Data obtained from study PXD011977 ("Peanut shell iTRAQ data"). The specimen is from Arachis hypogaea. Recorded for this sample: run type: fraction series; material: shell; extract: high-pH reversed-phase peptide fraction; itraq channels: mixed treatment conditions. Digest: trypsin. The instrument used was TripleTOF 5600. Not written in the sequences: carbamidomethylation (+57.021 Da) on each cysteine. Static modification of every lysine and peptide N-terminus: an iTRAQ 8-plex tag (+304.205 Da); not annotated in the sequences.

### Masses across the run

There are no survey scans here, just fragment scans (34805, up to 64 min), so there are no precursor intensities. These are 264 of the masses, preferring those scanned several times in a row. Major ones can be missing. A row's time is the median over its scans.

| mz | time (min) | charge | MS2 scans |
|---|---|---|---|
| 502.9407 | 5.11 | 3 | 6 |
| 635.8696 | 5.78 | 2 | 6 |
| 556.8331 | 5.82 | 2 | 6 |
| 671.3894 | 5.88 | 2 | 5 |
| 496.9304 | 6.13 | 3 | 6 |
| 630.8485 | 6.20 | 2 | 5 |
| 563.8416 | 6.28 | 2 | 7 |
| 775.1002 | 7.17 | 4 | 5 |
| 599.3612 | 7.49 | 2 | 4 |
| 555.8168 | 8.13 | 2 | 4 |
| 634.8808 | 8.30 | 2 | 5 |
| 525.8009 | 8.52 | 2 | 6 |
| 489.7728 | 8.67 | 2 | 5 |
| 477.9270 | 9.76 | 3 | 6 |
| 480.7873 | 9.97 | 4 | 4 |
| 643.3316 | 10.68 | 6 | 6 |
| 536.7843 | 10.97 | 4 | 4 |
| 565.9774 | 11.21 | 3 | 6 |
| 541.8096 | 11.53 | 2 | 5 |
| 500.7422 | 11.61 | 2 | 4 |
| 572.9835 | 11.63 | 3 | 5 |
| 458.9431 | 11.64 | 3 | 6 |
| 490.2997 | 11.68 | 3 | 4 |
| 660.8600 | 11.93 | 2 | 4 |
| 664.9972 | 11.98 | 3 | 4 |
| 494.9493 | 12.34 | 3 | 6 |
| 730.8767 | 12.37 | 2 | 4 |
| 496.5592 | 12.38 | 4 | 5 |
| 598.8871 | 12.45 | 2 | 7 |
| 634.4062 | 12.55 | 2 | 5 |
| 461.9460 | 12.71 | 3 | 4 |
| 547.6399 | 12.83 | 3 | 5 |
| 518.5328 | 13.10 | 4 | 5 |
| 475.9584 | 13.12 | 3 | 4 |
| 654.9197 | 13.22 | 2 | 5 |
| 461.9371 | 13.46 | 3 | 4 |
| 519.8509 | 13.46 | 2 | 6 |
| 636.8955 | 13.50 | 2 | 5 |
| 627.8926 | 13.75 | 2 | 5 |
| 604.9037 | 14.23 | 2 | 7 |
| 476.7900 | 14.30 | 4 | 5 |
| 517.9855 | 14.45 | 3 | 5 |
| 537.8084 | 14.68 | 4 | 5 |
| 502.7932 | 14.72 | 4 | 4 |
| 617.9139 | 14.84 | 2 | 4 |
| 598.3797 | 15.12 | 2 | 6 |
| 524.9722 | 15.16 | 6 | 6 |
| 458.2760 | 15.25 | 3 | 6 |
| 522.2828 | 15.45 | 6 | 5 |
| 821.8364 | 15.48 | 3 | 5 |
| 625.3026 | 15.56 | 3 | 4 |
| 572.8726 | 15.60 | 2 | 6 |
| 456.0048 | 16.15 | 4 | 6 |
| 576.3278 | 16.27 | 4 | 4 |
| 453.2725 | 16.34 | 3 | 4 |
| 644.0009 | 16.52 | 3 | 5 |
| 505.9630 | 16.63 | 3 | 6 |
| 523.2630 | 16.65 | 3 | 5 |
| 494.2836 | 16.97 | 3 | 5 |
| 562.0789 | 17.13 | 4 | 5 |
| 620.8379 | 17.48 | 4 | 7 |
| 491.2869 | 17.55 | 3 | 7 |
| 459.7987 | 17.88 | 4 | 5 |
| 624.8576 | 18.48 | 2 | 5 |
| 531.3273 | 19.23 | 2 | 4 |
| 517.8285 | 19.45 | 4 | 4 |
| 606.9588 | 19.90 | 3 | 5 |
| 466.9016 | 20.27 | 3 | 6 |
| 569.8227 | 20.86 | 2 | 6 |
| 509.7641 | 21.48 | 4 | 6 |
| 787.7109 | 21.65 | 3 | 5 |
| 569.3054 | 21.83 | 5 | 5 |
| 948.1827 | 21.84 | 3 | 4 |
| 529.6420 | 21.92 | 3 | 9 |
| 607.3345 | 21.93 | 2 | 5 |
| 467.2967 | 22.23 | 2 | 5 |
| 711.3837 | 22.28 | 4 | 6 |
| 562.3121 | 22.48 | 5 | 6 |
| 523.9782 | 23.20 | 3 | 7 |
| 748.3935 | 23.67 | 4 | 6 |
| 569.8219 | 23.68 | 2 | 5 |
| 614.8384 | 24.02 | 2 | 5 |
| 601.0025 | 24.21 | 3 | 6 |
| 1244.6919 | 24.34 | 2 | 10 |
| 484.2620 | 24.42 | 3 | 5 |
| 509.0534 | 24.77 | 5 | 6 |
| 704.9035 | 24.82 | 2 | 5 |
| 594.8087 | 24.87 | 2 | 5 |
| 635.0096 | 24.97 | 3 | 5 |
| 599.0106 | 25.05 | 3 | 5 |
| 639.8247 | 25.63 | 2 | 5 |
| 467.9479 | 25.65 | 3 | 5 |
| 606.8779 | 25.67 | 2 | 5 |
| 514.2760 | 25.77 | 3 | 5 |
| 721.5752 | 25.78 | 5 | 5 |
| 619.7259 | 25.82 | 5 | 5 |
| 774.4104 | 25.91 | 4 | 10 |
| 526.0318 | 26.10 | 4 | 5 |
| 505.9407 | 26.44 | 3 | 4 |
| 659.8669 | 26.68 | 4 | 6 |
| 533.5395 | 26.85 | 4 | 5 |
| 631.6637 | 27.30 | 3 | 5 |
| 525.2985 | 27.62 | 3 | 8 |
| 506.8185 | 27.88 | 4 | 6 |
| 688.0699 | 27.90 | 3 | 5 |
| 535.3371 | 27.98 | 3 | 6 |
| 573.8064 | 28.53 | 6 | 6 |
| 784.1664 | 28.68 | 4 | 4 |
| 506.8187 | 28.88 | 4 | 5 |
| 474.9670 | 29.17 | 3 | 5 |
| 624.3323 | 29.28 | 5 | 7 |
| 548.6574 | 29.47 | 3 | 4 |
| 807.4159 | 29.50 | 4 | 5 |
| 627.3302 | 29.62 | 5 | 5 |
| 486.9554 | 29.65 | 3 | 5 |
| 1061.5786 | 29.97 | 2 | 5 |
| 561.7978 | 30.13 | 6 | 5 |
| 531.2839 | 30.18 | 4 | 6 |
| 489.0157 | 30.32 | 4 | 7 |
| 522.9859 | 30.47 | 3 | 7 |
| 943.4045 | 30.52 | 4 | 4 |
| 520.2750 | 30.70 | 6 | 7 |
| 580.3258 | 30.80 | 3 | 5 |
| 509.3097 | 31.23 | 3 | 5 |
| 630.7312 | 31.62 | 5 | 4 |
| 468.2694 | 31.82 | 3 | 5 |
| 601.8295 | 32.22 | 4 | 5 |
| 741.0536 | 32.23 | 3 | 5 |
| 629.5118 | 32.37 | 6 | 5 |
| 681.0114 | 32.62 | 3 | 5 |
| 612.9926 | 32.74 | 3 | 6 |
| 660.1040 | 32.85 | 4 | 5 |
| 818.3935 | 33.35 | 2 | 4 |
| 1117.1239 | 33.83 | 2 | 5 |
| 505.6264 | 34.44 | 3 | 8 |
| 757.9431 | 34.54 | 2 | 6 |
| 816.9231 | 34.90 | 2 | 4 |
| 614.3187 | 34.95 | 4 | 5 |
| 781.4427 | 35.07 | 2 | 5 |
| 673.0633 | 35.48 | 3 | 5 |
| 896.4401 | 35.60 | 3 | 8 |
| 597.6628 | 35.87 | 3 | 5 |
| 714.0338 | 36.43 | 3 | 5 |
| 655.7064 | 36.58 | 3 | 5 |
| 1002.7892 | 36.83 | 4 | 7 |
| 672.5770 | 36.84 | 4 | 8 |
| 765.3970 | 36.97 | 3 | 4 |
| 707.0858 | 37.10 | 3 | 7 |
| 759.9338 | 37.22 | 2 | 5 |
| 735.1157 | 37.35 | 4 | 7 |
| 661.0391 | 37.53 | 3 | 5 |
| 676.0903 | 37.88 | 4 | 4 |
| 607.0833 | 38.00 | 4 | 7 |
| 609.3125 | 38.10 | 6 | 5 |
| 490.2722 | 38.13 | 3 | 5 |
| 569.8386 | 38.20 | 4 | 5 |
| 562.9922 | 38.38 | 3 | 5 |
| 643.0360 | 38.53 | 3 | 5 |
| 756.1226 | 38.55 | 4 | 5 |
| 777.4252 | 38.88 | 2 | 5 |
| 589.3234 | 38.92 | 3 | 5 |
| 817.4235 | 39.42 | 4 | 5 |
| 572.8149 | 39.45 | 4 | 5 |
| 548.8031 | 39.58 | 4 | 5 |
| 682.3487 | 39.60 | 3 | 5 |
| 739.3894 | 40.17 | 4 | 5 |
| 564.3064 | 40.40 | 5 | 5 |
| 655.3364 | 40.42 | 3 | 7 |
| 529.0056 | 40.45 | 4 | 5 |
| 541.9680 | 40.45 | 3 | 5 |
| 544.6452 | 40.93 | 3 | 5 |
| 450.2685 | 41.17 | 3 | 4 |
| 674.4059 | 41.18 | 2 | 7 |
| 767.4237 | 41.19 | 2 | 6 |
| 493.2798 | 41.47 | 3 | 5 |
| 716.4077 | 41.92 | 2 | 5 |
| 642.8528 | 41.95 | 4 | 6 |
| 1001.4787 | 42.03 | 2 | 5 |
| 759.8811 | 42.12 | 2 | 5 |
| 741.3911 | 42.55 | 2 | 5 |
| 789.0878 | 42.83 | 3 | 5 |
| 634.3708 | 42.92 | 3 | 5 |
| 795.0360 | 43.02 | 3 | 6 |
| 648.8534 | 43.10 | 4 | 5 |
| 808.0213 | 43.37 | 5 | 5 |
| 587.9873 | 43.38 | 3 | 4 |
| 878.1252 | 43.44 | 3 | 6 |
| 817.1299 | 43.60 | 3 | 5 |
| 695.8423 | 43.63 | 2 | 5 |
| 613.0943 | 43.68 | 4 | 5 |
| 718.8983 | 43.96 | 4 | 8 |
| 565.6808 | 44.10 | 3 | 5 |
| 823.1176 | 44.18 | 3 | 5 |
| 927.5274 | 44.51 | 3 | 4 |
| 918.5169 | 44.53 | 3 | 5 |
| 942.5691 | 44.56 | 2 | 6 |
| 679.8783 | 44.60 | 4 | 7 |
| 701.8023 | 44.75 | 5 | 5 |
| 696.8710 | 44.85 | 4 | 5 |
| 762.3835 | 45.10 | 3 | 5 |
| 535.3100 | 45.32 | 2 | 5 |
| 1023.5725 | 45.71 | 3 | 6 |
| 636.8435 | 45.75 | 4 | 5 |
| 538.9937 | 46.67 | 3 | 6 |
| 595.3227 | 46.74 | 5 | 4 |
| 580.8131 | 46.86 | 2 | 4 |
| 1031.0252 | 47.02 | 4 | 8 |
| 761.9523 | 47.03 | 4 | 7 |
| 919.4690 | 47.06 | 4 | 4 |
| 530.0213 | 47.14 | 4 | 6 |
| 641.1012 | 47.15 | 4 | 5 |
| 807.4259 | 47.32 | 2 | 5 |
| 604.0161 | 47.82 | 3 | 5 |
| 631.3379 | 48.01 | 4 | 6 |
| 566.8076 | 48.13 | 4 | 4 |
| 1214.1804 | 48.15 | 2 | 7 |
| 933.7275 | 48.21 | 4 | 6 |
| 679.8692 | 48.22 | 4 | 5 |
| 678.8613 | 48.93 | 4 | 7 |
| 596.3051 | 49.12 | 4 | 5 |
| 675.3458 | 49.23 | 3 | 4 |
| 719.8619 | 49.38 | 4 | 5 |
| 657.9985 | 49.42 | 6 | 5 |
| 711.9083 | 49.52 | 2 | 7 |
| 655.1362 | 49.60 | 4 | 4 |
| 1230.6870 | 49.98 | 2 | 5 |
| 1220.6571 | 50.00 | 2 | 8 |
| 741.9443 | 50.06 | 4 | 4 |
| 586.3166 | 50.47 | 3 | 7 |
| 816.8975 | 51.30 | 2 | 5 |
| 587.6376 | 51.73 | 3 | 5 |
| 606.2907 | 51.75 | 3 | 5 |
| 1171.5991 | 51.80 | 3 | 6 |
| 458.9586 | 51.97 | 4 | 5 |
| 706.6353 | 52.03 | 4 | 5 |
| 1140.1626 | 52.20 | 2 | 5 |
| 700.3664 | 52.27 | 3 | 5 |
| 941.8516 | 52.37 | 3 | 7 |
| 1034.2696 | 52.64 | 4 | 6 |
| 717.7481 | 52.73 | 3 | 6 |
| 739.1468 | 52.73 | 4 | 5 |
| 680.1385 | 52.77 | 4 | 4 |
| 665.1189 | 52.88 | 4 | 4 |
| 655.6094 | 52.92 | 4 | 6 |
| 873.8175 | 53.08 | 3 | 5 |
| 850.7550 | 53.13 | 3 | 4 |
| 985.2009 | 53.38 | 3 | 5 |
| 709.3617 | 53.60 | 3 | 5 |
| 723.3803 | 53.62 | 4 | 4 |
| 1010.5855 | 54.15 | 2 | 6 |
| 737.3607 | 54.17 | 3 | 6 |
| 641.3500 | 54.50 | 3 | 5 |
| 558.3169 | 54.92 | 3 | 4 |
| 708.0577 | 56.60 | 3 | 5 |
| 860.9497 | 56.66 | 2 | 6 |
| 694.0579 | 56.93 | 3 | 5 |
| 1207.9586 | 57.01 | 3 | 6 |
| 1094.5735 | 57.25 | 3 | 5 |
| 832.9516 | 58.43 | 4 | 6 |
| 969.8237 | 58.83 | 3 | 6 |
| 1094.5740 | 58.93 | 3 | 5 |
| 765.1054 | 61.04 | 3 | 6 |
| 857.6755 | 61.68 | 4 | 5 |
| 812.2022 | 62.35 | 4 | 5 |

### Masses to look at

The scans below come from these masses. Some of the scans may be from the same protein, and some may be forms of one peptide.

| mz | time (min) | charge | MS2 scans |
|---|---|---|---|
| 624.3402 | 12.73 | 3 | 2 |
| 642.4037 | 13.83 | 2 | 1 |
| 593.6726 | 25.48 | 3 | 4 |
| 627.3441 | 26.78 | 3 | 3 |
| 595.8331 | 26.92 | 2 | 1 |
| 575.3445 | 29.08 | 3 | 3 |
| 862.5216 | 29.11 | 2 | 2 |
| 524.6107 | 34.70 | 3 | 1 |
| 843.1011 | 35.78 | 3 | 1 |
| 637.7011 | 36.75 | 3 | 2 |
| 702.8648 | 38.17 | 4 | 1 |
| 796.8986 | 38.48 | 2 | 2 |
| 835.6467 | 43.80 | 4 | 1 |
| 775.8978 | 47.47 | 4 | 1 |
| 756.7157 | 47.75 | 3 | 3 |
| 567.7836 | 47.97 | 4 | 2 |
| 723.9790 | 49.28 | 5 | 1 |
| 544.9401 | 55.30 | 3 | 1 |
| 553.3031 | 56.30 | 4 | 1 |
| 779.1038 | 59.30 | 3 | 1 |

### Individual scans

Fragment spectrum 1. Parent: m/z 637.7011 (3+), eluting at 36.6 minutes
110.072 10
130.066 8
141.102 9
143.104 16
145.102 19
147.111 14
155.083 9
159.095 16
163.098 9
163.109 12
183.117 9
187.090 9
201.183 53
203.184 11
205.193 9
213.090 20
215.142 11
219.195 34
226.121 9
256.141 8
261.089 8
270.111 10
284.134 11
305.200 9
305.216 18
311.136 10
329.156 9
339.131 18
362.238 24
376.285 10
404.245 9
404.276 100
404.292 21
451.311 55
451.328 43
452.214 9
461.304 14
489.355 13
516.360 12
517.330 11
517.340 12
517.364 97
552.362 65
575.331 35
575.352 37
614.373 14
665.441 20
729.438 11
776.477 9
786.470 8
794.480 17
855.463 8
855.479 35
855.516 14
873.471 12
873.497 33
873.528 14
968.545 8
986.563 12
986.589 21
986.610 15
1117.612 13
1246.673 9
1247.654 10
Fragment matches: [(451.311, "y1"), (552.362, "y2"), (665.441, "y3"), (794.480, "y4"), (404.276, "b1"), (517.364, "b2"), (729.438, "b4"), (786.470, "b5"), (873.497, "b6"), (986.589, "b7"), (1117.612, "b8"), (1246.673, "b9"), (776.477, "y4-H2O"), (855.479, "b6-H2O"), (968.545, "b7-H2O"), (376.285, "a1"), (261.089, "internal-ME")]
Leading candidate: VLPDGSLMEITK
Match probability: 0.99
Protein: Enoyl-[acyl-carrier-protein] reductase [NADH], chloroplastic (ENR1-2, D8KXZ7)

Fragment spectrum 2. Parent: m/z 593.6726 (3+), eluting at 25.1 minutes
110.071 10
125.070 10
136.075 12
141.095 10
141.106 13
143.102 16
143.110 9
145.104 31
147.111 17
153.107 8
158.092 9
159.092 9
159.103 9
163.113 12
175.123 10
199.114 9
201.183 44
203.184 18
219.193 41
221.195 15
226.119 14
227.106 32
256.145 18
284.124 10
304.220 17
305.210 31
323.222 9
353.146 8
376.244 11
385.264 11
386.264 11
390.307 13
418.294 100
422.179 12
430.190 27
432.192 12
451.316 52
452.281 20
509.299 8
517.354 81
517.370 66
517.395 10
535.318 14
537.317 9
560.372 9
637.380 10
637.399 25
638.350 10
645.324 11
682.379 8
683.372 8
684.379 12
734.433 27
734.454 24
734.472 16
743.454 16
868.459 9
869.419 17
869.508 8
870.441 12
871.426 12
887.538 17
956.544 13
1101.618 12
Fragment matches: [(451.316, "y1"), (637.399, "y2"), (734.454, "y3"), (418.294, "b1"), (517.370, "b2"), (743.454, "b4"), (869.508, "b6-H2O"), (956.544, "b7-H2O"), (390.307, "a1"), (284.124, "internal-PEG"), (159.092, "imm(W)"), (305.210, "intact tag")]
Leading candidate: IVPEGSSAPWK
Match probability: 0.99
Protein: Secondary thiamine-phosphate synthase enzyme (Ahy_B04g070768, A0A444ZIV6)

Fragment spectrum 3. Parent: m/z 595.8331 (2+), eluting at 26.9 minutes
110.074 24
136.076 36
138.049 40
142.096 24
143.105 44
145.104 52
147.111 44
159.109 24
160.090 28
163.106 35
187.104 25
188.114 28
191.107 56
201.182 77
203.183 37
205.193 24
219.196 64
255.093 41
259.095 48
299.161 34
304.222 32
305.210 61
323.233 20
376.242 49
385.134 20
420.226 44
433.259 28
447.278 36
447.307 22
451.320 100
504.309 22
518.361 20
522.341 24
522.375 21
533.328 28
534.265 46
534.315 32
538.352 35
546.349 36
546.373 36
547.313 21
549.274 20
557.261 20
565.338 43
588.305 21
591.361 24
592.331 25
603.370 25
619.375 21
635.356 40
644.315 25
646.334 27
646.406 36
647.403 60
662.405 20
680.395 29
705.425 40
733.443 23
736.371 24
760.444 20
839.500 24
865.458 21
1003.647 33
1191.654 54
Fragment matches: no assignments
Leading candidate: no reliable match

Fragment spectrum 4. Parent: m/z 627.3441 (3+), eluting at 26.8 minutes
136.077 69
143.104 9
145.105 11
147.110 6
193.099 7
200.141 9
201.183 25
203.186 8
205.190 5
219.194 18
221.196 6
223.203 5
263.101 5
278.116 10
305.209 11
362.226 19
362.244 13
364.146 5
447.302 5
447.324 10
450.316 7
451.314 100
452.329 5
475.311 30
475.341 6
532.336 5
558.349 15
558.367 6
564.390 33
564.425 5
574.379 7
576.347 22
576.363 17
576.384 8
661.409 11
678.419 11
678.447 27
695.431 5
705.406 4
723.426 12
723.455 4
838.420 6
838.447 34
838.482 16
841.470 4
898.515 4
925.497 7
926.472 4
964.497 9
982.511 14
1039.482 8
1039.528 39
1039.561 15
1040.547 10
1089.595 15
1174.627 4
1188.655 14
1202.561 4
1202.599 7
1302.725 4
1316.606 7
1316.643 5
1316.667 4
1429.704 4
Fragment matches: [(451.314, "y1"), (564.390, "y2"), (678.447, "y3"), (898.515, "y5"), (362.226, "b1"), (475.311, "b2"), (576.363, "b3"), (723.426, "b4"), (838.447, "b5"), (925.497, "b6"), (982.511, "b7"), (1039.528, "b8"), (1202.599, "b9"), (1316.643, "b10"), (1429.704, "b11"), (661.409, "y3-NH3"), (558.349, "b3-H2O"), (705.406, "b4-H2O"), (964.497, "b7-H2O"), (447.324, "a2"), (695.431, "a4"), (263.101, "internal-FD"), (364.146, "internal-TFD"), (136.077, "imm(Y)"), (305.209, "intact tag")]
Leading candidate: GLTFDSGGYNIK
Match probability: 0.99
Protein: Cytosol aminopeptidase domain-containing protein (Ahy_A01g001368, A0A445EN18)

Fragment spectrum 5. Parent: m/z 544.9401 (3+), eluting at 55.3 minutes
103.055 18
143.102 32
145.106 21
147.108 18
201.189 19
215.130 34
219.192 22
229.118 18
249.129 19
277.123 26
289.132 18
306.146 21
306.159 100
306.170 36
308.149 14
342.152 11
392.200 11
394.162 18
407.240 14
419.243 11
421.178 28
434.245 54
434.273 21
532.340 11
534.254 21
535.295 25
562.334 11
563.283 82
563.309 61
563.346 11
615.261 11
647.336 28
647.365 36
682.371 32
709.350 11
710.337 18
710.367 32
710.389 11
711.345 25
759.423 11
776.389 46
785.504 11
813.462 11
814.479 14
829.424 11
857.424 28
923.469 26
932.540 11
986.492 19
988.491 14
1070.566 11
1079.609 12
Fragment matches: [(306.159, "y2"), (647.365, "y5"), (776.389, "y6"), (923.469, "y7"), (563.309, "b2"), (710.367, "b3"), (857.424, "b4"), (986.492, "b5"), (289.132, "y2-NH3"), (535.295, "a2"), (682.371, "a3")]
Leading candidate: EEFFELLDMR
Match probability: 0.95
Protein: Fungal lipase-type domain-containing protein (Ahy_B06g079907, A0A444YGN1)

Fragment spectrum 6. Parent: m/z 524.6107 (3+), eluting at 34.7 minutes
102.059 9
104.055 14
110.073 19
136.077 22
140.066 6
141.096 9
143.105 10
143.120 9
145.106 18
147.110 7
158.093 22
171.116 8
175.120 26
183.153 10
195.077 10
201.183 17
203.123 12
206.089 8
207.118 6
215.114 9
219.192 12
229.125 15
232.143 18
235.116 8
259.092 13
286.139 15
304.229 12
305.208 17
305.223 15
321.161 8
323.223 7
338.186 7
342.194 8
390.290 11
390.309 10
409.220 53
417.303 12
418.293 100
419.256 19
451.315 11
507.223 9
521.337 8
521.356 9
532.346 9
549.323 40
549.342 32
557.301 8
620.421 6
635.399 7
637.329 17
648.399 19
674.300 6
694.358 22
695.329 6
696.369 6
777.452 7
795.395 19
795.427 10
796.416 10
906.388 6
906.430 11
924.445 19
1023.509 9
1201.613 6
Fragment matches: [(175.120, "y1"), (338.186, "y2"), (409.220, "y3"), (637.329, "y5"), (694.358, "y6"), (795.395, "y7"), (924.445, "y8"), (1023.509, "y9"), (418.293, "b1"), (549.342, "b2"), (648.399, "b3"), (777.452, "b4"), (158.093, "y1-NH3"), (321.161, "y2-NH3"), (507.223, "y4-NH3"), (906.430, "y8-H2O"), (390.309, "a1"), (521.337, "a2"), (620.421, "a3"), (286.139, "internal-GLD"), (104.055, "imm(M)"), (136.077, "imm(Y)")]
Leading candidate: LMVETGLDAYR
Match probability: 0.99
Protein: Beta-glucosidase (Ahy_B06g083950, A0A444YQV6)

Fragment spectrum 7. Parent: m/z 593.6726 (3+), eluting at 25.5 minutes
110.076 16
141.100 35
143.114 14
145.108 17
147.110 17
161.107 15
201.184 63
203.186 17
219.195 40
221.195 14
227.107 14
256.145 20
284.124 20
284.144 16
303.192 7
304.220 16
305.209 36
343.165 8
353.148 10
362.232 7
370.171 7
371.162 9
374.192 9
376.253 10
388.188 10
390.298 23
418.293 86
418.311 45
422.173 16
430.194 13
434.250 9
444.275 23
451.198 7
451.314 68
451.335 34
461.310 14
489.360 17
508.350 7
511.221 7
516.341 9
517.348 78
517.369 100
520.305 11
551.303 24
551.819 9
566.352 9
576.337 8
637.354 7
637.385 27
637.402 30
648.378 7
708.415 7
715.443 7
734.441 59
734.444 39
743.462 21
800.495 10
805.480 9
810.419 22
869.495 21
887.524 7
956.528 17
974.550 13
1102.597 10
The same precursor as scan 2 and at about the same time. The peaks in common include scan 2's b1, b2, b4, y1, y2 and y3.
Fragment matches: [(451.314, "y1"), (637.402, "y2"), (734.444, "y3"), (805.480, "y4"), (418.293, "b1"), (517.369, "b2"), (743.462, "b4"), (800.495, "b5"), (887.524, "b6"), (974.550, "b7"), (869.495, "b6-H2O"), (956.528, "b7-H2O"), (390.298, "a1"), (284.124, "internal-PEG"), (343.165, "internal-SSAP")]
Leading candidate: IVPEGSSAPWK
Match probability: 0.99
Protein: Secondary thiamine-phosphate synthase enzyme (Ahy_B04g070768, A0A444ZIV6)

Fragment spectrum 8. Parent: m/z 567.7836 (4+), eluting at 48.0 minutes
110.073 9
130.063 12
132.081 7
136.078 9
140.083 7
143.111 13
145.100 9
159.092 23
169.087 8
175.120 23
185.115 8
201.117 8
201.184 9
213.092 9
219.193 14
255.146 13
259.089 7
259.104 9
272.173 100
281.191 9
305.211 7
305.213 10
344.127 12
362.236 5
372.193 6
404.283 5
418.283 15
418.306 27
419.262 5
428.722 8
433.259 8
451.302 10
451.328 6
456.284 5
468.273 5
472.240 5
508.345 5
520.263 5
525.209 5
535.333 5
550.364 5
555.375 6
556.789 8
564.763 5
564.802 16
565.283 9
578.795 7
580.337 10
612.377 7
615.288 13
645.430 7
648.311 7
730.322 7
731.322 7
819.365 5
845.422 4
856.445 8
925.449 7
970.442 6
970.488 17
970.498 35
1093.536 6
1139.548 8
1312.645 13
Fragment matches: [(175.120, "y1"), (272.173, "y2"), (615.288, "y5"), (730.322, "y6"), (556.789, "y10 2+"), (612.377, "b3"), (856.445, "b5"), (428.722, "b5 2+"), (970.488, "b6"), (578.795, "b7 2+"), (1312.645, "b9"), (255.146, "y2-NH3"), (1139.548, "b7-NH3"), (648.311, "b9-NH3 2+"), (344.127, "internal-DPM"), (110.073, "imm(H)"), (159.092, "imm(W)"), (305.213, "intact tag")]
Leading candidate: LHGEDNWVGLLDPMDPR
Match probability: 0.99
Protein: Fungal lipase-type domain-containing protein (Ahy_B06g079907, A0A444YGN1)

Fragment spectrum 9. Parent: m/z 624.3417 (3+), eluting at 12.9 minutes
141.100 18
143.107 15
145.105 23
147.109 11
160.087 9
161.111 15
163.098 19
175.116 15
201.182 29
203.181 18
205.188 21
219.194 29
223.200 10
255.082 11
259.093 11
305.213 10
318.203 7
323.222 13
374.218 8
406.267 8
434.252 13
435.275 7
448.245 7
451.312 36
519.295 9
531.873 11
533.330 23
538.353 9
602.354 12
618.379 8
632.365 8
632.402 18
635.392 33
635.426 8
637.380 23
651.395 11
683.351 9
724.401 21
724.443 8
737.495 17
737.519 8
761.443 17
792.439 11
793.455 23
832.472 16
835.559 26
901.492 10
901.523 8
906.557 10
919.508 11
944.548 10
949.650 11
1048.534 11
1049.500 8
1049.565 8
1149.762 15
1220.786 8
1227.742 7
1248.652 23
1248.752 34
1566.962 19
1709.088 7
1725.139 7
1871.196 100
Fragment matches: [(451.312, "y1"), (637.380, "y3"), (724.401, "y4"), (434.252, "b1"), (533.330, "b2"), (632.402, "b3"), (761.443, "b4"), (832.472, "b5"), (919.508, "b6"), (1048.534, "b7"), (901.492, "b6-H2O"), (406.267, "a1"), (305.213, "intact tag")]
Leading candidate: EVVEASEVSGEK
Match probability: 0.99
Protein: Cytosol aminopeptidase domain-containing protein (Ahy_A01g001368, A0A445EN18)

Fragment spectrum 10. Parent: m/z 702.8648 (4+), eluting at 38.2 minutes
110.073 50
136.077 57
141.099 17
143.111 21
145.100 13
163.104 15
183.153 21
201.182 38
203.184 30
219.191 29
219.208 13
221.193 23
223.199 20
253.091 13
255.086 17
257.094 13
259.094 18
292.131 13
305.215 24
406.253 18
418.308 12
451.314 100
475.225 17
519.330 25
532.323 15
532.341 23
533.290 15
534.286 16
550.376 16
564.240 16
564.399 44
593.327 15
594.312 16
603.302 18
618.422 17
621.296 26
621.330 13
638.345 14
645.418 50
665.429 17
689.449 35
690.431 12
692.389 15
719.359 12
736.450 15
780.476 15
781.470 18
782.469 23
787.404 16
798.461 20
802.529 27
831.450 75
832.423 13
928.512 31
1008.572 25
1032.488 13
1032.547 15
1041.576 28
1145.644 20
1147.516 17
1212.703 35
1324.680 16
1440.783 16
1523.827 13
Fragment matches: [(451.314, "y1"), (564.399, "y2"), (798.461, "y4"), (534.286, "b2"), (831.450, "b5"), (928.512, "b6"), (1041.576, "b7"), (603.302, "b3-H2O"), (593.327, "a3"), (136.077, "imm(Y)")]
Leading candidate: DNSPLPIAAYQVSGEYSM(ox)IK at M+1
Match probability: 0.70
Close rivals: DNSPLPIAAYQ(deam)VSGEYSM(ox)IK - 0.15
The 1 Da shift has two readings: isotope or deamidation.
Protein: Delta-aminolevulinic acid dehydratase (Ahy_A07g033747, A0A445CA05)

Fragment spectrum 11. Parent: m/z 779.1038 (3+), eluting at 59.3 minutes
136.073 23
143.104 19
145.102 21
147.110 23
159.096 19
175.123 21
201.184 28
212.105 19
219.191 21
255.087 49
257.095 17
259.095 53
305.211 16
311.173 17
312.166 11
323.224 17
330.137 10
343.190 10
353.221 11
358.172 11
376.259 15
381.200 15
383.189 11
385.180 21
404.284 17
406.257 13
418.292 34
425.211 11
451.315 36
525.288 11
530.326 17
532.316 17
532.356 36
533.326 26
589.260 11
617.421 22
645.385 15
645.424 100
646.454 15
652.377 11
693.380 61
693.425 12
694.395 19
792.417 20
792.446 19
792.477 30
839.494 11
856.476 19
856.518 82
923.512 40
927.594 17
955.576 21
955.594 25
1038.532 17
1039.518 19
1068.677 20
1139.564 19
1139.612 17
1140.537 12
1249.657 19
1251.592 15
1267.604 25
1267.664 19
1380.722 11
Fragment matches: [(530.326, "y4"), (693.380, "y5"), (792.446, "y6"), (923.512, "y7"), (1038.532, "y8"), (1139.564, "y9"), (1380.722, "y11"), (418.292, "b1"), (645.424, "b3"), (856.518, "b5"), (955.594, "b6"), (1068.677, "b7"), (839.494, "b5-NH3"), (617.421, "a3"), (927.594, "a6"), (311.173, "internal-PNV"), (136.073, "imm(Y)"), (305.211, "intact tag")]
Leading candidate: LNLPNVLQTDMVYELLR
Match probability: 0.99
Protein: 2-phosphoglycerate kinase (Ahy_B03g067404, A0A445A6Q3)

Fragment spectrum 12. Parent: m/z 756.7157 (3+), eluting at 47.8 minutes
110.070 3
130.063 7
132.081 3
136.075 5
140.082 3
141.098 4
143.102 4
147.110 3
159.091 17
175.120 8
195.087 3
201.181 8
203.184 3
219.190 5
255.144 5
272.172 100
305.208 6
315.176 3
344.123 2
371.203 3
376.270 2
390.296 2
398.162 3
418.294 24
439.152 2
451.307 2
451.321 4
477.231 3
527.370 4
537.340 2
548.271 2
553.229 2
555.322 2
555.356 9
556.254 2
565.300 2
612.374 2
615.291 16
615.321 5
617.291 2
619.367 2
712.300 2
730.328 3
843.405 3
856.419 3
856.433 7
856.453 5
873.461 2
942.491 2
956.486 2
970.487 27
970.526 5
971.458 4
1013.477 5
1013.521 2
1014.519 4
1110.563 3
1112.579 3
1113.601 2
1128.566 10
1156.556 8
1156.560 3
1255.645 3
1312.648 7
Same neutral mass as scan 8, in a different charge state and at about the same time. Recurring here: scan 8's b3, b5, b6, b9, y1, y2, y5 and y6.
Fragment matches: [(175.120, "y1"), (272.172, "y2"), (615.291, "y5"), (730.328, "y6"), (843.405, "y7"), (956.486, "y8"), (1013.521, "y9"), (1112.579, "y10"), (418.294, "b1"), (555.356, "b2"), (612.374, "b3"), (856.453, "b5"), (970.487, "b6"), (1156.560, "b7"), (1255.645, "b8"), (1312.648, "b9"), (255.144, "y2-NH3"), (712.300, "y6-H2O"), (548.271, "y10-NH3 2+"), (537.340, "b2-H2O"), (477.231, "b6-NH3 2+"), (390.296, "a1"), (527.370, "a2"), (942.491, "a6"), (195.087, "internal-HG"), (110.070, "imm(H)"), (159.091, "imm(W)")]
Leading candidate: LHGEDNWVGLLDPMDPR
Match probability: 0.99
Protein: Fungal lipase-type domain-containing protein (Ahy_B06g079907, A0A444YGN1)

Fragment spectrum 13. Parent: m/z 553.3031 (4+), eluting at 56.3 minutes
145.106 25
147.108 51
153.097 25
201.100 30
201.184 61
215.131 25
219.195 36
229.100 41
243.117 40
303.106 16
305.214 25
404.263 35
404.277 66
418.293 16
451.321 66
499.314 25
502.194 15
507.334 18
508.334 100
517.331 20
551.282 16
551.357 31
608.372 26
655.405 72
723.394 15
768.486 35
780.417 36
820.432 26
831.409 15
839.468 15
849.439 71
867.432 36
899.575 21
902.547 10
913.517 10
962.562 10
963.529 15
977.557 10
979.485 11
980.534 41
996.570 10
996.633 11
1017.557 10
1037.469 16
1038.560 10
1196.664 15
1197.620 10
Fragment matches: [(451.321, "y1"), (508.334, "y2"), (655.405, "y3"), (768.486, "y4"), (996.570, "y6"), (404.277, "b1"), (551.357, "b2"), (608.372, "b3"), (723.394, "b4"), (780.417, "b5"), (867.432, "b6"), (980.534, "b7"), (849.439, "b6-H2O"), (229.100, "internal-PM")]
Leading candidate: VFGDGSLFSPMLFGK
Match probability: 0.99
Protein: SHSP domain-containing protein (Ahy_B08g093129, A0A444Y5B8)

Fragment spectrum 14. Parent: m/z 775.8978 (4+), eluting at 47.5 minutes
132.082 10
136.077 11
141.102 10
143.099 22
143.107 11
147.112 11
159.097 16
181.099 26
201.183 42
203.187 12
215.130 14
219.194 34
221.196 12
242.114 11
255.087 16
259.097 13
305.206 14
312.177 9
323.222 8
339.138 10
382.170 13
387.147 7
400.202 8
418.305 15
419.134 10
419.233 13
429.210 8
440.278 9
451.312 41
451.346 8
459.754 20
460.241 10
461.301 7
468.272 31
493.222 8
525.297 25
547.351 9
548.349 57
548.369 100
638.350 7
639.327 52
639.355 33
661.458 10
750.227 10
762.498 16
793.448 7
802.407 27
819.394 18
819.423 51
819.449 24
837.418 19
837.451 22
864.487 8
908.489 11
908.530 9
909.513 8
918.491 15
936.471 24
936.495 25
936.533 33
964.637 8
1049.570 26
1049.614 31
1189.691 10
Fragment matches: [(451.312, "y1"), (548.369, "y2"), (661.458, "y3"), (762.498, "y4"), (1189.691, "y8"), (468.272, "b1"), (525.297, "b2"), (837.451, "b5"), (936.495, "b6"), (1049.614, "b7"), (819.423, "b5-H2O"), (918.491, "b6-H2O"), (440.278, "a1"), (242.114, "internal-PGS"), (136.077, "imm(Y)")]
Leading candidate: YGNPTVILSEN(deam)GMDDPGSWTLPK
Match probability: 0.55
Close rivals: YGNPTVILSENGMDDPGSWTLPK at M+1 - 0.35
The 1 Da shift has two readings: isotope or deamidation.
Protein: Beta-glucosidase (Ahy_B05g075276, A0A444Z0X0)

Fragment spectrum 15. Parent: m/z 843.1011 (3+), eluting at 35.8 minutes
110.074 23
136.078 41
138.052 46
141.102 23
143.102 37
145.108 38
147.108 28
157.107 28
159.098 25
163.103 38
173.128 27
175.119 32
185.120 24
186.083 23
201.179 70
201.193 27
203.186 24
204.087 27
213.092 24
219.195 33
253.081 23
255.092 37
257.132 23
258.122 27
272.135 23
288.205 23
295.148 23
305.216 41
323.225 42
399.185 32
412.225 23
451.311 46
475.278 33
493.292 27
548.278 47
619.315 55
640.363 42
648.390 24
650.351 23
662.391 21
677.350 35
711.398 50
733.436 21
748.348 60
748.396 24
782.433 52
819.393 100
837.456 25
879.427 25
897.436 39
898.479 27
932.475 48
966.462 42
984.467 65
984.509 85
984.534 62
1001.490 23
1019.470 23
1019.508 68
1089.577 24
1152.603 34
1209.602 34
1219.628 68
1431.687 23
Fragment matches: [(175.119, "y1"), (548.278, "y5"), (619.315, "y6"), (748.348, "y7"), (819.393, "y8"), (932.475, "y9"), (1019.508, "y10"), (1219.628, "y12"), (493.292, "b2"), (640.363, "b3"), (711.398, "b4"), (782.433, "b5"), (1209.602, "b10"), (157.107, "y1-H2O"), (1001.490, "y10-H2O"), (475.278, "b2-H2O")]
Leading candidate: STFAADSPAGVSISLAEAGQTSR
Match probability: 0.99
Protein: CCR4-NOT transcription complex subunit (Ahy_B01g056735, A0A445AZE7)

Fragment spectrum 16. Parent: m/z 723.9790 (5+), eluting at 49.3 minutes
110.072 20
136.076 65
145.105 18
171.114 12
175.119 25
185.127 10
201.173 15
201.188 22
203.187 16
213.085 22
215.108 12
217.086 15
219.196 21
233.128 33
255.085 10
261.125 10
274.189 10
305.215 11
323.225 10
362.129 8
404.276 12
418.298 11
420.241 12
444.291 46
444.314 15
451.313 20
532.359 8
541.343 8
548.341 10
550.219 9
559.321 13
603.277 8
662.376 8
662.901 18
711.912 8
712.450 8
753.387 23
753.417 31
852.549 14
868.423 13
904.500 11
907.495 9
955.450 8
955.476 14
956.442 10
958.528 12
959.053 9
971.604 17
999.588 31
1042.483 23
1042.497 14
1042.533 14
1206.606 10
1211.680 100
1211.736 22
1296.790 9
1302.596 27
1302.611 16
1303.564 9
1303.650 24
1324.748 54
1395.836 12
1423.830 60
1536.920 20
Fragment matches: [(175.119, "y1"), (274.189, "y2"), (444.291, "y4"), (559.321, "y5"), (753.387, "y7"), (868.423, "y8"), (955.450, "y9"), (1042.497, "y10"), (603.277, "y11 2+"), (1302.611, "y12"), (420.241, "b1"), (852.549, "b2"), (1211.680, "b5"), (1324.748, "b6"), (662.901, "b6 2+"), (1423.830, "b7"), (1536.920, "b8"), (958.528, "b11 2+"), (971.604, "a3"), (1395.836, "a7"), (171.114, "internal-VA"), (185.127, "internal-AL"), (213.085, "internal-PD"), (110.072, "imm(H)"), (136.076, "imm(Y)")]
Leading candidate: DKFPDLVIYTDVALDPYSSDGHDGIVR
Match probability: 0.99
Protein: Delta-aminolevulinic acid dehydratase (Ahy_A07g033747, A0A445CA05)

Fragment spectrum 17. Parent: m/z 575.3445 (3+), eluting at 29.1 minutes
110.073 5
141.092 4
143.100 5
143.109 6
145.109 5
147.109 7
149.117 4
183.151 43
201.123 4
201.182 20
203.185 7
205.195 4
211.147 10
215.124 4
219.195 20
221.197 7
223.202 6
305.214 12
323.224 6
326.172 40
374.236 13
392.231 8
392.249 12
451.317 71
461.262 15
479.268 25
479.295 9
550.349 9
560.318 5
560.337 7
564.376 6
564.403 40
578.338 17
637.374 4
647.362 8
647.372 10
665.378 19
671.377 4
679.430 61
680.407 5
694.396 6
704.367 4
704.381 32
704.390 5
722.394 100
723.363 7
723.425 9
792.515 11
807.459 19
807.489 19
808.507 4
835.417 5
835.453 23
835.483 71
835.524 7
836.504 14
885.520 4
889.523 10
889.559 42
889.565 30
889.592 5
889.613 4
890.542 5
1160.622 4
Fragment matches: [(451.317, "y1"), (564.403, "y2"), (679.430, "y3"), (792.515, "y4"), (889.565, "y5"), (392.249, "b1"), (578.338, "b3"), (665.378, "b4"), (722.394, "b5"), (835.483, "b6"), (461.262, "b2-H2O"), (560.337, "b3-H2O"), (647.362, "b4-H2O"), (704.390, "b5-H2O"), (550.349, "a3"), (807.489, "a6"), (326.172, "internal-PID"), (305.214, "intact tag")]
Leading candidate: SSVSGLPIDLK
Match probability: 0.99
Protein: Enoyl-[acyl-carrier-protein] reductase [NADH], chloroplastic (ENR1-2, D8KXZ7)

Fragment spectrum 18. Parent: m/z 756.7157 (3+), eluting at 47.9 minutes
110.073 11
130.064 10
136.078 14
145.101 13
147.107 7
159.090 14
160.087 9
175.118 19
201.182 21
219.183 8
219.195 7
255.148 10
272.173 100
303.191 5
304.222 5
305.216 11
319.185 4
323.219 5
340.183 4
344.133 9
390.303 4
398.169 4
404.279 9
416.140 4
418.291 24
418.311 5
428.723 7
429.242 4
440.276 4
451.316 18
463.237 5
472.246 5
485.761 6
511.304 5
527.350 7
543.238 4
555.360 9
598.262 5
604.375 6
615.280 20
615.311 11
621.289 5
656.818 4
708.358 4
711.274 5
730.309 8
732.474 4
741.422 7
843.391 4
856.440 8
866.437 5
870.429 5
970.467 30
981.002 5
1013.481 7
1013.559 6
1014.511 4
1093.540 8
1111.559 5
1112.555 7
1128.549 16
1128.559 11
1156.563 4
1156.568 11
The same precursor as scan 12 and at about the same time. Recurring here: that scan's b5, b6, b7, y1, y2, y5, y7 and y10.
Fragment matches: [(175.118, "y1"), (272.173, "y2"), (615.280, "y5"), (730.309, "y6"), (843.391, "y7"), (1013.481, "y9"), (1112.555, "y10"), (418.291, "b1"), (555.360, "b2"), (741.422, "b4"), (856.440, "b5"), (428.723, "b5 2+"), (970.467, "b6"), (1156.568, "b7"), (656.818, "b9 2+"), (255.148, "y2-NH3"), (598.262, "y5-NH3"), (390.303, "a1"), (527.350, "a2"), (1128.559, "a7"), (416.140, "internal-GEDN"), (110.073, "imm(H)"), (159.090, "imm(W)")]
Leading candidate: LHGEDNWVGLLDPMDPR
Match probability: 0.99
Protein: Fungal lipase-type domain-containing protein (Ahy_B06g079907, A0A444YGN1)

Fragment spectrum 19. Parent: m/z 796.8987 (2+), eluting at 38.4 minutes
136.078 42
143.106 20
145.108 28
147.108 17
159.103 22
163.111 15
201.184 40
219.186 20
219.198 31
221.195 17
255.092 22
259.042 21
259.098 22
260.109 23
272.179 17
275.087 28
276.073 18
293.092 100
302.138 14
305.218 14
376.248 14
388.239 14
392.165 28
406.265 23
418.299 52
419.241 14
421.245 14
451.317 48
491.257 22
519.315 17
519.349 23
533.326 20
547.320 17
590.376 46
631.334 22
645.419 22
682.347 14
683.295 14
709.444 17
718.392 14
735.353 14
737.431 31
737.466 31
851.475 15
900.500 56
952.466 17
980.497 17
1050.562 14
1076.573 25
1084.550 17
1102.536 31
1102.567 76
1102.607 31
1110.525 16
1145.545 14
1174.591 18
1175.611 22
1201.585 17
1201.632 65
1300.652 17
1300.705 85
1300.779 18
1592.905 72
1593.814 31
Fragment matches: [(293.092, "y2"), (392.165, "y3"), (406.265, "b1"), (519.349, "b2"), (590.376, "b3"), (900.500, "b5"), (1102.567, "b7"), (1201.632, "b8"), (1300.705, "b9"), (1084.550, "b7-H2O"), (136.078, "imm(Y)")]
Leading candidate: TIAFYSDVVCN
Match probability: 0.99
Protein: peptidylprolyl isomerase (Ahy_B02g057901, A0A445AD11)

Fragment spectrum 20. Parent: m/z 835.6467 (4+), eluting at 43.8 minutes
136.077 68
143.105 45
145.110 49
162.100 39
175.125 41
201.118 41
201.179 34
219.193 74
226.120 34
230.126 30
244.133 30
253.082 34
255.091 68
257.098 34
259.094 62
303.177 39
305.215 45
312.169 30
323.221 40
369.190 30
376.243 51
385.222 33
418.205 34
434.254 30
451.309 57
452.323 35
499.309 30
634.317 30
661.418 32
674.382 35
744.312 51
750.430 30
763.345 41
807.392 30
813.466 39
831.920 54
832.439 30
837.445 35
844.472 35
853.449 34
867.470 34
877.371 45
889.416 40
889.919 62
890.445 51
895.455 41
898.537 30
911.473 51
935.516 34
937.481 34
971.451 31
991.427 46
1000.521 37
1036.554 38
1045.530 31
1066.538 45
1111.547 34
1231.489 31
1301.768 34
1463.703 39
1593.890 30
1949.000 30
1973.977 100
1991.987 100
Fragment matches: [(303.177, "y2"), (877.371, "y7"), (991.427, "y8"), (434.254, "b1"), (831.920, "b12 2+"), (1991.987, "b15"), (744.312, "y6-H2O"), (1231.489, "y10-H2O"), (937.481, "b14-NH3 2+"), (1973.977, "b15-H2O")]
Leading candidate: ESEDVESLRDVVDLTVEENDEDSQQR
Match probability: 0.20
Close rivals: KESDDDDMQFTTQELDEIQRMR at M+1 - 0.15
More than one sequence is compatible with the scan.
Protein: Nuclear matrix constituent protein 1-like protein (Ahy_Scaffold8g108475, A0A444WP11), if the peptide is right

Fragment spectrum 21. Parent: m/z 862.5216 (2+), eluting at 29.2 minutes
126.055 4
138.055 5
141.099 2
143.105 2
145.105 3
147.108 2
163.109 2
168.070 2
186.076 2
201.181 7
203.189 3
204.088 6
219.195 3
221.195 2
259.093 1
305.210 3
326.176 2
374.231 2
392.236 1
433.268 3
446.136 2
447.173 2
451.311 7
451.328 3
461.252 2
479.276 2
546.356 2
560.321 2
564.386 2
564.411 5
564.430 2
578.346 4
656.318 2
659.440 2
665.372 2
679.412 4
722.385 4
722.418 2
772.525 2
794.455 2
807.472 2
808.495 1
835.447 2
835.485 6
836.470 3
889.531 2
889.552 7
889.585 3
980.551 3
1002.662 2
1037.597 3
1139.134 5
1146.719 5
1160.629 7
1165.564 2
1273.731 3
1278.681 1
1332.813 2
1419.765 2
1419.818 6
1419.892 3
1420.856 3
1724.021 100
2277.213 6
The same neutral mass as scan 17, in a different charge state and at about the same time. Recurring here: scan 17's b3, b4, b5, b6, y1, y2 and y5.
Fragment matches: [(451.311, "y1"), (564.411, "y2"), (889.552, "y5"), (1002.662, "y6"), (1146.719, "y8"), (1332.813, "y10"), (479.276, "b2"), (578.346, "b3"), (665.372, "b4"), (722.385, "b5"), (835.485, "b6"), (1160.629, "b9"), (1273.731, "b10"), (305.210, "intact tag")]
Leading candidate: SSVSGLPIDLK
Match probability: 0.99
Protein: Enoyl-[acyl-carrier-protein] reductase [NADH], chloroplastic (ENR1-2, D8KXZ7)

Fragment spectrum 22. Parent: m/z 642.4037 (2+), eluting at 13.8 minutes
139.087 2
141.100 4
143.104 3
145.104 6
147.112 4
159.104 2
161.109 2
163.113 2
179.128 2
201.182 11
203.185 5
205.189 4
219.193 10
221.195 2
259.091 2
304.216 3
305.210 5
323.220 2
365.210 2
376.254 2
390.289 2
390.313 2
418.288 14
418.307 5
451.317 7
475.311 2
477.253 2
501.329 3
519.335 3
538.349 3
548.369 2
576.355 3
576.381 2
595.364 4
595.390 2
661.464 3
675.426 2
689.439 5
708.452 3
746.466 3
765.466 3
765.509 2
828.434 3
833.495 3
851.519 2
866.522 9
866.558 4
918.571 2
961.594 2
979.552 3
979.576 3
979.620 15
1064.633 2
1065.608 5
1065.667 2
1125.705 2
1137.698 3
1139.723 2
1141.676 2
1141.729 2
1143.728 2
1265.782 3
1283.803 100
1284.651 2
Fragment matches: [(451.317, "y1"), (538.349, "y2"), (595.364, "y3"), (708.452, "y4"), (765.466, "y5"), (866.522, "y6"), (418.288, "b1"), (519.335, "b2"), (576.355, "b3"), (689.439, "b4"), (746.466, "b5"), (833.495, "b6"), (501.329, "b2-H2O"), (548.369, "a3"), (1283.803, "precursor"), (305.210, "intact tag")]
Leading candidate: ITGLGSK
Match probability: 0.90
Protein: Cytosol aminopeptidase domain-containing protein (Ahy_A01g001368, A0A445EN18)

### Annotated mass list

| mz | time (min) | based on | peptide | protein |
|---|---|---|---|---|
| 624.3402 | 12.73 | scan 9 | EVVEASEVSGEK | Cytosol aminopeptidase domain-containing protein (A0A445EN18) |
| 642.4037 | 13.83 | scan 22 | ITGLGSK | Cytosol aminopeptidase domain-containing protein (A0A445EN18) |
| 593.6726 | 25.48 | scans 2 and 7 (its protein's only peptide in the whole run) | IVPEGSSAPWK | Secondary thiamine-phosphate synthase enzyme (A0A444ZIV6) (rests on one peptide) |
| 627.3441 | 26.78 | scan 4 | GLTFDSGGYNIK | Cytosol aminopeptidase domain-containing protein (A0A445EN18) |
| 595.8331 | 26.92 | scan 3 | unlabelled | - |
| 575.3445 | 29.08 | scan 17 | SSVSGLPIDLK | ENR1-2 |
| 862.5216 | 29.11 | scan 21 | SSVSGLPIDLK | ENR1-2 |
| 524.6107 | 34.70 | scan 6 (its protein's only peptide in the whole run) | LMVETGLDAYR | Beta-glucosidase (A0A444YQV6) (rests on one peptide) |
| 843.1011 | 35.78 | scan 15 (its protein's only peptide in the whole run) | STFAADSPAGVSISLAEAGQTSR | CCR4-NOT transcription complex subunit (A0A445AZE7) (rests on one peptide) |
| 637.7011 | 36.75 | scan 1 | VLPDGSLMEITK | ENR1-2 |
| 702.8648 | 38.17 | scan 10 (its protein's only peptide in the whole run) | DNSPLPIAAYQVSGEYSM(ox)IK at M+1 (uncertain) | Delta-aminolevulinic acid dehydratase (A0A445CA05) (rests on one peptide) |
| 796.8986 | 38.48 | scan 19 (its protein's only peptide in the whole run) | TIAFYSDVVCN | peptidylprolyl isomerase (A0A445AD11) (rests on one peptide) |
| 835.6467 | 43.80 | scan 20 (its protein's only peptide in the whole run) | ESEDVESLRDVVDLTVEENDEDSQQR (only a guess) | Nuclear matrix constituent protein 1-like protein (A0A444WP11), if the peptide is right (rests on one peptide) |
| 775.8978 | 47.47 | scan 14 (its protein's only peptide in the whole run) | YGNPTVILSEN(deam)GMDDPGSWTLPK (uncertain) | Beta-glucosidase (A0A444Z0X0) (rests on one peptide) |
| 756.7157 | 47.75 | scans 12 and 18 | LHGEDNWVGLLDPMDPR | Fungal lipase-type domain-containing protein (A0A444YGN1) |
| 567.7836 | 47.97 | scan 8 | LHGEDNWVGLLDPMDPR | Fungal lipase-type domain-containing protein (A0A444YGN1) |
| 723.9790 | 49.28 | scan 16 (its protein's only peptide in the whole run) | DKFPDLVIYTDVALDPYSSDGHDGIVR | Delta-aminolevulinic acid dehydratase (A0A445CA05) (rests on one peptide) |
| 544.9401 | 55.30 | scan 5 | EEFFELLDMR | Fungal lipase-type domain-containing protein (A0A444YGN1) |
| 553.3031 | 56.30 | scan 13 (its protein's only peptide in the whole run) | VFGDGSLFSPMLFGK | SHSP domain-containing protein (A0A444Y5B8) (rests on one peptide) |
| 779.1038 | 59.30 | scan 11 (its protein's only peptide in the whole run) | LNLPNVLQTDMVYELLR | 2-phosphoglycerate kinase (A0A445A6Q3) (rests on one peptide) |

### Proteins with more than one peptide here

- Scans 1, 17 and 21: 2 peptides of Enoyl-[acyl-carrier-protein] reductase [NADH], chloroplastic (ENR1-2, D8KXZ7). These scans cover residues 79-89 and 145-156 of its 389 residues.
- Scans 4, 9 and 22: 3 peptides of Cytosol aminopeptidase domain-containing protein (Ahy_A01g001368, A0A445EN18). These scans cover residues 142-148, 344-355 and 481-492 of its 576 residues.
- Scans 5, 8, 12 and 18: 2 peptides of Fungal lipase-type domain-containing protein (Ahy_B06g079907, A0A444YGN1). These scans cover residues 90-106 and 142-151 of its 505 residues.
- Scans 10 and 16: 2 peptides of Delta-aminolevulinic acid dehydratase (Ahy_A07g033747, A0A445CA05). These scans cover residues 221-247 and 376-395 of its 441 residues.